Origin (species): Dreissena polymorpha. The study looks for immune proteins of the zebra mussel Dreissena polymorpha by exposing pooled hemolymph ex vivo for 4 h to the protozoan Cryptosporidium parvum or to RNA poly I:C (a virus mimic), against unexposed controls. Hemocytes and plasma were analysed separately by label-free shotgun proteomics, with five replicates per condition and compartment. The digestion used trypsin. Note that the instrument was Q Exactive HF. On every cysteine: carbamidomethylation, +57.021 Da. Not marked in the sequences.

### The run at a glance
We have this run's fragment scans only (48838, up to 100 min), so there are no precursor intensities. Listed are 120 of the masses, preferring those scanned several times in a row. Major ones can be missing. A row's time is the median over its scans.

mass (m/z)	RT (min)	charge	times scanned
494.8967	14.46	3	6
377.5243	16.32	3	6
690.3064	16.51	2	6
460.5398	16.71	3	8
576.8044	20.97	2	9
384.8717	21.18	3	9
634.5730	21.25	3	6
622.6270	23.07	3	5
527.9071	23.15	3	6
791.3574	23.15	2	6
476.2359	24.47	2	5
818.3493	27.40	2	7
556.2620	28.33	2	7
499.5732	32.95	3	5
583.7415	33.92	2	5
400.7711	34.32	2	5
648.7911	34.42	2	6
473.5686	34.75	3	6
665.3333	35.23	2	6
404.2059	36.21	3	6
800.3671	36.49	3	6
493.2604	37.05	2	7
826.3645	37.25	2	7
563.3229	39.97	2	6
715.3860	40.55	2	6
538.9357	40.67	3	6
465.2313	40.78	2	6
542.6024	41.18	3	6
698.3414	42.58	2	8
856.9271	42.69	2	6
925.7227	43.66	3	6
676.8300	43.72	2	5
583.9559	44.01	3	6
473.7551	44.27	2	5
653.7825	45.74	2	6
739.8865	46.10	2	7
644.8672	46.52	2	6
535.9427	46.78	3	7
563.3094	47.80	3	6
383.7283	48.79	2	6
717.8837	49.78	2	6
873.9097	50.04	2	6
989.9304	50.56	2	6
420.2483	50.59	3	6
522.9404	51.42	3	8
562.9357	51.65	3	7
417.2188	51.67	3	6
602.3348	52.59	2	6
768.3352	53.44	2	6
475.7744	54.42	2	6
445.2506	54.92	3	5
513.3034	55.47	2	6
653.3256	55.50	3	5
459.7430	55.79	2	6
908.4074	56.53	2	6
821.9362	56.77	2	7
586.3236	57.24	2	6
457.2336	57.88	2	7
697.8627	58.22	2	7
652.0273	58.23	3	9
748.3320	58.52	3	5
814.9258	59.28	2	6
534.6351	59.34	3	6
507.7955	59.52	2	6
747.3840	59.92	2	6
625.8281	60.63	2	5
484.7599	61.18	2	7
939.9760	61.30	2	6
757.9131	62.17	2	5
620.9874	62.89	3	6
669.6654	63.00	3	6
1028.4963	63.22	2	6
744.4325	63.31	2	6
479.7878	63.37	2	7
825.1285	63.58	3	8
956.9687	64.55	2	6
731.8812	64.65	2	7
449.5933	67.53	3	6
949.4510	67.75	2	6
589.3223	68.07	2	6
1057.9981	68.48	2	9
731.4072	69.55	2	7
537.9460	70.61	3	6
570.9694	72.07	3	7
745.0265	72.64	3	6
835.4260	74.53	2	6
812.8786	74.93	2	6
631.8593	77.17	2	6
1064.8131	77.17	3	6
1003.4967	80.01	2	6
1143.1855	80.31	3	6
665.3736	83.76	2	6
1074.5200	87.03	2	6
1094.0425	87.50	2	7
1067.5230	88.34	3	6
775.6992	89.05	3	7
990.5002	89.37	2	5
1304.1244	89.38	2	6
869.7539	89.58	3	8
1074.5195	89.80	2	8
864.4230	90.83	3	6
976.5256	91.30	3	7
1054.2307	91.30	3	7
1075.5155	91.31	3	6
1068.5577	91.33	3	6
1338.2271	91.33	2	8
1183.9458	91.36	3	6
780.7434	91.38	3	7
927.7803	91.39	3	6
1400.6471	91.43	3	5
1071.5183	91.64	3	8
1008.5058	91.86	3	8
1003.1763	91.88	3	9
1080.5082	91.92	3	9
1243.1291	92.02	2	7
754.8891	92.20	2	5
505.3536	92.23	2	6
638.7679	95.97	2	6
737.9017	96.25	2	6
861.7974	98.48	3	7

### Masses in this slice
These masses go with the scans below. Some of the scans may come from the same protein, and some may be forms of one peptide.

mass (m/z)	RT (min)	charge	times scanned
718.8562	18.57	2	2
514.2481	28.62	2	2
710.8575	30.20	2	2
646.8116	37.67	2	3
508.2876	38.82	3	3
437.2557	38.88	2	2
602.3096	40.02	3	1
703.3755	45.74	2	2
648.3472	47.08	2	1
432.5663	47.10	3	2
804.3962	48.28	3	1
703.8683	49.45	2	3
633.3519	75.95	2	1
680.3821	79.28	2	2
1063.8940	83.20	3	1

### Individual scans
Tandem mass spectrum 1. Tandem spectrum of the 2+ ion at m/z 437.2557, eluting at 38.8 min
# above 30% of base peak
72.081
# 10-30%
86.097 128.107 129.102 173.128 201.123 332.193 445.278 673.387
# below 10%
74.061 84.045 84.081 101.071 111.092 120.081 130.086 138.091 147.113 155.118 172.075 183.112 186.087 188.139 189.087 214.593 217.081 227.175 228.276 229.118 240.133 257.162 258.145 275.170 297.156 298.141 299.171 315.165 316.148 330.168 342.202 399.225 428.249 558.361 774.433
Hits:
#1 VTDLLGQK 0.99
Protein: Apple domain-containing protein (DPMN_079642, A0A9D4BQ93)
Ions assigned: 72.081 (immonium V), 74.061 (immonium T), 84.045 (immonium Q-NH3), 84.081 (immonium K-NH3), 86.097 (immonium L/I), 101.071 (immonium Q), 129.102 (y1-H2O), 130.086 (y1-NH3), 147.113 (y1), 173.128 (a2), 183.112 (b2-H2O), 186.087 (int. GQ), 189.087 (int. TD-CO), 201.123 (b2), 217.081 (int. TD), 227.175 (int. LL), 229.118 (int. DL), 257.162 (y2-H2O), 258.145 (y2-NH3), 275.170 (y2), 298.141 (b3-H2O), 299.171 (int. LGQ), 315.165 (y3-NH3), 316.148 (b3), 330.168 (int. TDL), 332.193 (y3), 342.202 (int. DLL), 399.225 (int. DLLG), 428.249 (parent-H2O++), 445.278 (y4), 558.361 (y5), 673.387 (y6), 774.433 (y7)

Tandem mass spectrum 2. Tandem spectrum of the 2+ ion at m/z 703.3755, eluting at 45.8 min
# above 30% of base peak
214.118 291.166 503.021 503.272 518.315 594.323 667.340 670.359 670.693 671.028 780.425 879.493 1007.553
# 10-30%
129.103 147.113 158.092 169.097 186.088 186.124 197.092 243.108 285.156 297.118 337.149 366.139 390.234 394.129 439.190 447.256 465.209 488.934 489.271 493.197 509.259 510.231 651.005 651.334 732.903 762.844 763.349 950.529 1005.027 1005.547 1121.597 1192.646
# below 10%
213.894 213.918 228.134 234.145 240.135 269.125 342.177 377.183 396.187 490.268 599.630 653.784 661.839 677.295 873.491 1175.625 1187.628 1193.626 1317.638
Hits:
#1 VNANGAVLYGGVGSK 0.99
Protein: Apple domain-containing protein (DPMN_079642, A0A9D4BQ93)
Ions assigned: 129.103 (y1-H2O), 147.113 (y1), 158.092 (int. NA-CO), 186.088 (int. NA), 186.124 (a2), 197.092 (b2-NH3), 214.118 (b2), 228.134 (int. GAV), 234.145 (y2), 243.108 (int. ANG), 285.156 (b3), 291.166 (y3), 342.177 (int. NGAV), 377.183 (int. YGGV), 390.234 (y4), 439.190 (b5-NH3), 447.256 (y5), 510.231 (b6-NH3), 667.340 (y7), 780.425 (y8), 879.493 (y9), 950.529 (y10), 1007.553 (y11), 1121.597 (y12)

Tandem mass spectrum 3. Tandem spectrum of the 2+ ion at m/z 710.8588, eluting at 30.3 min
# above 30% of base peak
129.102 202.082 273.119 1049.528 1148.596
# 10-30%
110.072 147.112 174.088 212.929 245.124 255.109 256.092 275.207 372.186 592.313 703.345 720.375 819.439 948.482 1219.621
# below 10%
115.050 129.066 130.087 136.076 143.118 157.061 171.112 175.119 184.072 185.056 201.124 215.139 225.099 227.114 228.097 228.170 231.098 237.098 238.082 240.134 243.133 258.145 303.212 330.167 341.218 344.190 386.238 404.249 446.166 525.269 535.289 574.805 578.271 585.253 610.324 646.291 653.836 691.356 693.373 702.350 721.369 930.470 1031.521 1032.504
Hits:
#1 NSAVTEVQGMEKK 0.99
Protein: Apple domain-containing protein (DPMN_079642, A0A9D4BQ93)
Ions assigned: 129.102 (y1-H2O), 130.087 (y1-NH3), 143.118 (int. AV-CO), 147.112 (y1), 171.112 (int. AV), 174.088 (a2), 184.072 (b2-H2O), 185.056 (b2-NH3), 201.124 (int. VT), 202.082 (b2), 231.098 (int. TE), 240.134 (int. EK-H2O), 245.124 (a3), 255.109 (b3-H2O), 256.092 (b3-NH3), 258.145 (int. EK), 273.119 (b3), 275.207 (y2), 330.167 (int. VTE), 344.190 (a4), 372.186 (b4), 386.238 (y3-H2O), 404.249 (y3), 525.269 (y9++), 535.289 (y4), 574.805 (y10++), 585.253 (b6-NH3), 592.313 (y5), 610.324 (y11++), 653.836 (y12++), 702.350 (parent-NH3++), 703.345 (y6-NH3), 720.375 (y6), 819.439 (y7), 930.470 (y8-H2O), 948.482 (y8), 1031.521 (y9-H2O), 1032.504 (y9-NH3), 1049.528 (y9), 1148.596 (y10), 1219.621 (y11)

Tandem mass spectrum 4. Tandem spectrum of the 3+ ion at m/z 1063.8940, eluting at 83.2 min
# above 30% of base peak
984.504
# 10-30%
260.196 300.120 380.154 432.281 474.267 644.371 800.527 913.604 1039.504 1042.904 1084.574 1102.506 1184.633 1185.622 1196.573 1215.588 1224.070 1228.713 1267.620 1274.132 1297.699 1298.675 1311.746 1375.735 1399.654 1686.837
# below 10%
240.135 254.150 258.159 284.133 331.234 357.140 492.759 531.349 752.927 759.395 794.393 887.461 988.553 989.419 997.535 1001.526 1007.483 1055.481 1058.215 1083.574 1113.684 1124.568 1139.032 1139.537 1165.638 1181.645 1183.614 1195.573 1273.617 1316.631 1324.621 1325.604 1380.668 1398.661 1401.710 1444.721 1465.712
Hits:
#1 STEADDNKQLLTQLEKM(+15.99)DEAIGVIVTAIK 0.99
Protein: Apple domain-containing protein (DPMN_079642, A0A9D4BQ93)
Ions assigned: 260.196 (y2), 300.120 (b3-H2O), 331.234 (y3), 432.281 (y4), 531.349 (y5), 800.527 (y8), 913.604 (y9), 989.419 (b9), 1058.215 (parent-NH3+++), 1102.506 (b10), 1113.684 (y11), 1139.032 (b20++), 1139.537 (b20++ M+1), 1195.573 (b21++), 1215.588 (b11), 1224.070 (b22++), 1228.713 (y12), 1273.617 (b23++), 1311.746 (y13-CH4SO), 1316.631 (b12), 1375.735 (y13), 1686.837 (b15)

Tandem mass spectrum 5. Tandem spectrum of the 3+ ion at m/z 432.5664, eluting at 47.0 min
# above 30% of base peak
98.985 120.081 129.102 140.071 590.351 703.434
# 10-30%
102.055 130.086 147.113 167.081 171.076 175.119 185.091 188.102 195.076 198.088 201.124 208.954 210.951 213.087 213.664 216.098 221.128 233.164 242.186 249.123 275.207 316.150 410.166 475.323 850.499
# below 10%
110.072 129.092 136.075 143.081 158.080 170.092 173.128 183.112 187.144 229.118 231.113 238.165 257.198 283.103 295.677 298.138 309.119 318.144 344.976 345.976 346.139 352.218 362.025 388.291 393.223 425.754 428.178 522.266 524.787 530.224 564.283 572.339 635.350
Hits:
#1 ETNTFIDSLKK 0.99
Protein: Apple domain-containing protein (DPMN_079642, A0A9D4BQ93)
Ions assigned: 102.055 (a1), 120.081 (immonium F), 129.102 (y1-H2O), 130.086 (y1-NH3), 147.113 (y1), 213.087 (b2-H2O), 238.165 (y4++), 257.198 (y2-H2O), 275.207 (y2), 295.677 (y5++), 298.138 (int. IDS-H2O), 316.150 (int. IDS), 352.218 (y6++), 388.291 (y3), 425.754 (y7++), 428.178 (b4-H2O), 475.323 (y4), 524.787 (y9-NH3++), 572.339 (y5-H2O), 590.351 (y5), 703.434 (y6), 850.499 (y7)

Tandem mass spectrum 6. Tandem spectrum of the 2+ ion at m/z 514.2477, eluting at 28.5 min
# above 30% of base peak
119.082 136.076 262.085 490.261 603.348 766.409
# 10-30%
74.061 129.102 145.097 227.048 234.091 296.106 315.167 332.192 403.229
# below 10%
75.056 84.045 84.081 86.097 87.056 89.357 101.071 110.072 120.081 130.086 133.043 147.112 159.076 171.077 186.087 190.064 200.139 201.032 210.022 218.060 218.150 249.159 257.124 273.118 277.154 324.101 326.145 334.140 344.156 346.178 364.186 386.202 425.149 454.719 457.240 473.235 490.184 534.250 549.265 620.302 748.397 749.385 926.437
Hits:
#1 TCYLSANAK 0.99
Protein: Apple domain-containing protein (DPMN_079642, A0A9D4BQ93)
Ions assigned: 74.061 (a1), 84.081 (immonium K-NH3), 86.097 (immonium L/I), 87.056 (immonium N), 129.102 (y1-H2O), 130.086 (y1-NH3), 133.043 (immonium C(cam)), 136.076 (immonium Y), 147.112 (y1), 159.076 (int. SA), 186.087 (int. AN), 200.139 (y2-H2O), 218.150 (y2), 234.091 (a2), 249.159 (int. YL-CO), 257.124 (int. ANA), 262.085 (b2), 273.118 (int. SAN), 277.154 (int. YL), 296.106 (int. CY-CO), 315.167 (y3-NH3), 324.101 (int. CY), 332.192 (y3), 344.156 (int. SANA), 346.178 (int. YLS-H2O), 364.186 (int. YLS), 386.202 (y4-NH3), 403.229 (y4), 425.149 (b3), 454.719 (y8-H2O++), 473.235 (y5-NH3), 490.261 (y5), 603.348 (y6), 748.397 (y7-H2O), 749.385 (y7-NH3), 766.409 (y7), 926.437 (y8)

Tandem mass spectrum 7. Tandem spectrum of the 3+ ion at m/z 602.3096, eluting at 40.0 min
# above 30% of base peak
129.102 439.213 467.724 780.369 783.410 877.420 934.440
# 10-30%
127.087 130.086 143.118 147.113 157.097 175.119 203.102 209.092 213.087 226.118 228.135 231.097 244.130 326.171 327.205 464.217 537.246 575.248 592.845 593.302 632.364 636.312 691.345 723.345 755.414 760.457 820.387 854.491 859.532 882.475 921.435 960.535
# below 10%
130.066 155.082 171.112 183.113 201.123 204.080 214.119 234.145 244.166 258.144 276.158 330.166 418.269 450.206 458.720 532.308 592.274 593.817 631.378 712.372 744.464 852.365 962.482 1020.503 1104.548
Hits:
#1 SGPIRNSAVTEVQGMEK as its M+2 isotope 0.99
Protein: Apple domain-containing protein (DPMN_079642, A0A9D4BQ93)
Ions assigned: 129.102 (y1-H2O), 130.066 (y2-NH3++), 130.086 (y1-NH3), 147.113 (y1), 214.119 (a3), 258.144 (y2-H2O), 276.158 (y2), 330.166 (int. VTE), 464.217 (y4), 575.248 (y5-NH3), 592.274 (y5), 691.345 (y6), 712.372 (b7), 755.414 (a8), 783.410 (b8), 820.387 (y7), 882.475 (b9), 921.435 (y8), 1020.503 (y9)

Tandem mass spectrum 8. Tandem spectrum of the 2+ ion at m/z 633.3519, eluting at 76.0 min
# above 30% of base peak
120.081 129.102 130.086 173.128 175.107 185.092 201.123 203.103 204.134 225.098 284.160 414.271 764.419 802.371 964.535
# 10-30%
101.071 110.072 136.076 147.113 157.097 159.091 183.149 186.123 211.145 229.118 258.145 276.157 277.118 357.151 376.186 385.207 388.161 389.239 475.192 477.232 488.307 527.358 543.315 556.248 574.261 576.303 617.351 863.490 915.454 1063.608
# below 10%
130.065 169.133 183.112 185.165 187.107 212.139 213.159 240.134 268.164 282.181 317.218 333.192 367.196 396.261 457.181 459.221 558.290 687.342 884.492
Hits:
#1 TTVTVFEVLEK 0.99
Protein: PurE domain-containing protein (DPMN_107714, A0A9D4QK77)
Ions assigned: 120.081 (immonium F), 129.102 (y1-H2O), 130.086 (y1-NH3), 147.113 (y1), 173.128 (int. TV-CO), 175.107 (a2), 183.112 (int. TV-H2O), 185.092 (b2-H2O), 185.165 (int. VL-CO), 201.123 (int. TV), 203.103 (b2), 213.159 (int. VL), 229.118 (int. EV), 258.145 (y2-H2O), 276.157 (y2), 277.118 (int. FE), 284.160 (b3-H2O), 376.186 (int. VFE), 385.207 (b4-H2O), 389.239 (y3), 477.232 (int. TVFE), 488.307 (y4), 617.351 (y5), 764.419 (y6), 863.490 (y7), 964.535 (y8), 1063.608 (y9)
Probably mixed in: SHYSVLDLVNNQIPIGK, charge 3, m/z 633.01; its peaks: 204.134 (y2), 225.098 (b2), 317.218 (y3), 388.161 (b3), 414.271 (y4), 475.192 (b4), 527.358 (y5), 574.261 (b5), 687.342 (b6), 802.371 (b7), 915.454 (b8)

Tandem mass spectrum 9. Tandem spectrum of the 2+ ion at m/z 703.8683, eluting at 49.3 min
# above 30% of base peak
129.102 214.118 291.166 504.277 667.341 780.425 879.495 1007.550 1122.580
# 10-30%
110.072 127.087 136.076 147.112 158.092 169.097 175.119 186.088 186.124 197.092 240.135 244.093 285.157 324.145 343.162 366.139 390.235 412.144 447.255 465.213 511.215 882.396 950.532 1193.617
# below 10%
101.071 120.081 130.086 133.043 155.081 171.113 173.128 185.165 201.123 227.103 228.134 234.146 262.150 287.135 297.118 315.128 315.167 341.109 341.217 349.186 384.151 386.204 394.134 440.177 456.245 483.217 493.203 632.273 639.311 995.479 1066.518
Against scan 2, this peptide measures about 0.99 Da heavier. Shared peaks include scan 2's y3, y4, y5, y7, y8, y9, y10 and y11. Shifted by that mass: scan 2's y12 to 1122.580.
Hits:
#1 VNAN(+0.98)GAVLYGGVGSK 0.99
Protein: Apple domain-containing protein (DPMN_079642, A0A9D4BQ93)
Ions assigned: 129.102 (y1-H2O), 130.086 (y1-NH3), 136.076 (immonium Y), 147.112 (y1), 158.092 (int. NA-CO), 171.113 (int. AV), 186.088 (int. NA), 186.124 (a2), 197.092 (b2-NH3), 214.118 (b2), 228.134 (int. GAV), 234.146 (y2), 244.093 (int. AN(+0.98)G), 285.157 (b3), 291.166 (y3), 315.128 (int. AN(+0.98)GA), 341.217 (int. GAVL), 343.162 (int. N(+0.98)GAV), 390.235 (y4), 440.177 (b5-NH3), 447.255 (y5), 504.277 (y6), 511.215 (b6-NH3), 667.341 (y7), 780.425 (y8), 879.495 (y9), 950.532 (y10), 1007.550 (y11), 1122.580 (y12), 1193.617 (y13)

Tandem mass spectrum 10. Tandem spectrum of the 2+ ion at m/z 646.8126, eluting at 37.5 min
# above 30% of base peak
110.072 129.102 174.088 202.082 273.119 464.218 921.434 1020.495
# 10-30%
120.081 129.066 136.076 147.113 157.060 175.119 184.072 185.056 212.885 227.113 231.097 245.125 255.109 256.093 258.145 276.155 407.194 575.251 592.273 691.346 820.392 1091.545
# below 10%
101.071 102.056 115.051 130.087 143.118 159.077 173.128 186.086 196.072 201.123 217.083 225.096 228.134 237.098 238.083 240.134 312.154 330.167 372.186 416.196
Against scan 3, this peptide measures about 128.09 Da lighter. The peaks in common include that scan's b2, b3, b4 and y1. Shifted by that mass: that scan's y3 to 276.155 (y2 here), y4 to 407.194 (y3 here), y5 to 464.218 (y4 here), y6 to 592.273 (y5 here), y7 to 691.346 (y6 here).
Hits:
#1 NSAVTEVQGMEK 0.99
Protein: Apple domain-containing protein (DPMN_079642, A0A9D4BQ93)
Ions assigned: 101.071 (immonium Q), 102.056 (immonium E), 129.102 (y1-H2O), 130.087 (y1-NH3), 147.113 (y1), 159.077 (int. SA), 173.128 (int. VT-CO), 174.088 (a2), 184.072 (b2-H2O), 185.056 (b2-NH3), 186.086 (int. QG), 201.123 (int. VT), 202.082 (b2), 228.134 (int. VQ), 231.097 (int. TE), 245.125 (a3), 255.109 (b3-H2O), 256.093 (b3-NH3), 258.145 (y2-H2O), 273.119 (b3), 276.155 (y2), 312.154 (int. VTE-H2O), 330.167 (int. VTE), 372.186 (b4), 407.194 (y3), 416.196 (int. VQGM), 464.218 (y4), 575.251 (y5-NH3), 592.273 (y5), 691.346 (y6), 820.392 (y7), 921.434 (y8), 1020.495 (y9), 1091.545 (y10)

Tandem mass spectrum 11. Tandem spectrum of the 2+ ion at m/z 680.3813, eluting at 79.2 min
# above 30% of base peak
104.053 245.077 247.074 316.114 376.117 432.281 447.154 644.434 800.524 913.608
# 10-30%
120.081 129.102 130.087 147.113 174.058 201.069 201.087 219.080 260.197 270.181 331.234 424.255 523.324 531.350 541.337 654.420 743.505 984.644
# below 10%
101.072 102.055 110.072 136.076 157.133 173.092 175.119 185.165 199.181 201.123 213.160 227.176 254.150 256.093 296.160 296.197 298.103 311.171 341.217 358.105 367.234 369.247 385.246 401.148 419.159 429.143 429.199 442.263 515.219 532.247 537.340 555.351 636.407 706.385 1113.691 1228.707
Against scan 4, the neutral mass is about 1829.91 Da lighter. Recurring here: that scan's y2, y3, y4, y5, y8, y9, y11 and y12.
Hits:
#1 MDEAIGVIVTAIK 0.99
Protein: Apple domain-containing protein (DPMN_079642, A0A9D4BQ93)
Ions assigned: 102.055 (immonium E), 104.053 (immonium M), 129.102 (y1-H2O), 130.087 (y1-NH3), 147.113 (y1), 173.092 (int. TA), 185.165 (int. VI-CO), 201.087 (int. EA), 201.123 (int. VT), 213.160 (int. VI), 219.080 (a2), 245.077 (int. DE), 247.074 (b2), 260.197 (y2), 270.181 (int. IGV), 298.103 (int. DEA-H2O), 316.114 (int. DEA), 331.234 (y3), 341.217 (int. AIGV), 358.105 (b3-H2O), 369.247 (int. GVIV), 376.117 (b3), 385.246 (int. IVTA), 419.159 (a4), 429.143 (b4-H2O), 429.199 (int. DEAI), 432.281 (y4), 447.154 (b4), 531.350 (y5), 644.434 (y6), 743.505 (y7), 800.524 (y8), 913.608 (y9), 984.644 (y10), 1113.691 (y11), 1228.707 (y12)

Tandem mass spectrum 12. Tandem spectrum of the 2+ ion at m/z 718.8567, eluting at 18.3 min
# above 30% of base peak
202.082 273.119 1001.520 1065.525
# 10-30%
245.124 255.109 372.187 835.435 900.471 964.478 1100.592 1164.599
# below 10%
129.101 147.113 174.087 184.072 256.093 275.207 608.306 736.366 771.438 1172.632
Compared with scan 3, this peptide measures about 16.00 Da heavier. The peaks in common include that scan's b2, b3, b4, y1 and y2. Moved by the same mass: scan 3's y5 to 608.306, y6 to 736.366, y7 to 835.435, y8 to 964.478, y9 to 1065.525.
Hits:
#1 NSAVTEVQGM(+15.99)EKK 0.99
Protein: Apple domain-containing protein (DPMN_079642, A0A9D4BQ93)
Ions assigned: 129.101 (y1-H2O), 147.113 (y1), 174.087 (a2), 184.072 (b2-H2O), 202.082 (b2), 245.124 (a3), 255.109 (b3-H2O), 256.093 (b3-NH3), 273.119 (b3), 275.207 (y2), 372.187 (b4), 608.306 (y5), 736.366 (y6), 771.438 (y7-CH4SO), 835.435 (y7), 964.478 (y8), 1001.520 (y9-CH4SO), 1065.525 (y9), 1100.592 (y10-CH4SO), 1164.599 (y10)

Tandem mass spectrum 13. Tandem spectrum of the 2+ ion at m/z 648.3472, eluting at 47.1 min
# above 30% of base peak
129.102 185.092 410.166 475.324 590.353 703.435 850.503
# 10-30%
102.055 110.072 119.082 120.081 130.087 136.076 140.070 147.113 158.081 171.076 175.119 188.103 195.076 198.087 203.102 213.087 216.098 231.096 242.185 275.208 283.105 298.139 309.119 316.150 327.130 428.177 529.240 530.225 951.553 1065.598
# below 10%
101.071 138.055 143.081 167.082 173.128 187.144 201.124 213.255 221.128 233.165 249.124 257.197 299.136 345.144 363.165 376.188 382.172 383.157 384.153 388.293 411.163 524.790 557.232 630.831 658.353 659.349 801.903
Same neutral mass as scan 5, in a different charge state and at about the same time. Recurring here: scan 5's y1, y2, y3, y4, y5, y6 and y7.
Hits:
#1 ETNTFIDSLKK 0.99
Protein: Apple domain-containing protein (DPMN_079642, A0A9D4BQ93)
Ions assigned: 102.055 (a1), 120.081 (immonium F), 129.102 (y1-H2O), 130.087 (y1-NH3), 147.113 (y1), 173.128 (int. SL-CO), 188.103 (int. TN-CO), 198.087 (int. TN-H2O), 201.124 (int. SL), 203.102 (a2), 213.087 (b2-H2O), 216.098 (int. TN), 221.128 (int. TF-CO), 231.096 (b2), 242.185 (int. LK), 249.124 (int. TF), 257.197 (y2-H2O), 275.208 (y2), 298.139 (int. IDS-H2O), 316.150 (int. IDS), 327.130 (b3-H2O), 345.144 (b3), 363.165 (int. NTF), 376.188 (int. FID), 388.293 (y3), 428.177 (b4-H2O), 475.324 (y4), 524.790 (y9-NH3++), 590.353 (y5), 703.435 (y6), 850.503 (y7), 951.553 (y8), 1065.598 (y9)

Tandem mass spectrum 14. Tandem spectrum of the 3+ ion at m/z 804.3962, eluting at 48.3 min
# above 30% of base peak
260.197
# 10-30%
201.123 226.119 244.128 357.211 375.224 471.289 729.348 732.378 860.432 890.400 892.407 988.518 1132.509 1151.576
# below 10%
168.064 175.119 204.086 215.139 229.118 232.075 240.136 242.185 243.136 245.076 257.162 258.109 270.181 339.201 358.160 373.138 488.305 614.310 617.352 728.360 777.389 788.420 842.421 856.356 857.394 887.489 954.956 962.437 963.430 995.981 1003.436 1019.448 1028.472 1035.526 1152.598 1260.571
Hits: not identified

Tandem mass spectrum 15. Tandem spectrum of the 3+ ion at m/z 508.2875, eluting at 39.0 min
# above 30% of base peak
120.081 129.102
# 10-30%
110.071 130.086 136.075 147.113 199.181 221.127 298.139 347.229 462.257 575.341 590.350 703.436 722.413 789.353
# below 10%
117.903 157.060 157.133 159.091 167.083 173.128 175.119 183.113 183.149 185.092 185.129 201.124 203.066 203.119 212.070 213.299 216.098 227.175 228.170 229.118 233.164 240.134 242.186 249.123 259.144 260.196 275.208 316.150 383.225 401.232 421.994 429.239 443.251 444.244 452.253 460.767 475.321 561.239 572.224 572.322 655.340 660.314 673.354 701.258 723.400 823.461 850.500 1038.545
Hits:
#1 KVKETNTFIDSLK 0.98
Protein: a variant or close relative of Apple domain-containing protein (DPMN_079642, A0A9D4BQ93)
Ions assigned: 120.081 (immonium F), 129.102 (y1-H2O), 130.086 (y1-NH3), 147.113 (y1), 228.170 (b2), 242.186 (y2-H2O), 260.196 (y2), 298.139 (int. IDS-H2O), 316.150 (int. IDS), 347.229 (y3), 401.232 (b7++), 444.244 (y4-H2O), 462.257 (y4), 575.341 (y5), 722.413 (y6), 823.461 (y7), 1038.545 (y9)

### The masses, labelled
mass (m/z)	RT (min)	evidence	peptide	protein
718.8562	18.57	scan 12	NSAVTEVQGM(+15.99)EKK	Apple domain-containing protein (A0A9D4BQ93)
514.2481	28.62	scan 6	TCYLSANAK	Apple domain-containing protein (A0A9D4BQ93)
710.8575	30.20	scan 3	NSAVTEVQGMEKK	Apple domain-containing protein (A0A9D4BQ93)
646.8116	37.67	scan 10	NSAVTEVQGMEK	Apple domain-containing protein (A0A9D4BQ93)
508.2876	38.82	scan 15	KVKETNTFIDSLK	a variant or close relative of Apple domain-containing protein (A0A9D4BQ93)
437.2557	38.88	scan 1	VTDLLGQK	Apple domain-containing protein (A0A9D4BQ93)
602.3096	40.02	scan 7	SGPIRNSAVTEVQGMEK as its M+2 isotope	Apple domain-containing protein (A0A9D4BQ93)
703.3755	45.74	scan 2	VNANGAVLYGGVGSK	Apple domain-containing protein (A0A9D4BQ93)
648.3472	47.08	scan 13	ETNTFIDSLKK	Apple domain-containing protein (A0A9D4BQ93)
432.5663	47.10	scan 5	ETNTFIDSLKK	Apple domain-containing protein (A0A9D4BQ93)
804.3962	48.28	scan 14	not assigned	-
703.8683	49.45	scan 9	VNAN(+0.98)GAVLYGGVGSK	Apple domain-containing protein (A0A9D4BQ93)
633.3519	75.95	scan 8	TTVTVFEVLEK	PurE domain-containing protein (A0A9D4QK77)
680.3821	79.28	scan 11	MDEAIGVIVTAIK	Apple domain-containing protein (A0A9D4BQ93)
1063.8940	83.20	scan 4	STEADDNKQLLTQLEKM(+15.99)DEAIGVIVTAIK	Apple domain-containing protein (A0A9D4BQ93)

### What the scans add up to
- Scans 1, 2, 3, 4, 5, 6, 7, 9, 10, 11, 12, 13 and 15: 10 peptides of Apple domain-containing protein (DPMN_079642, A0A9D4BQ93) or of its close relatives.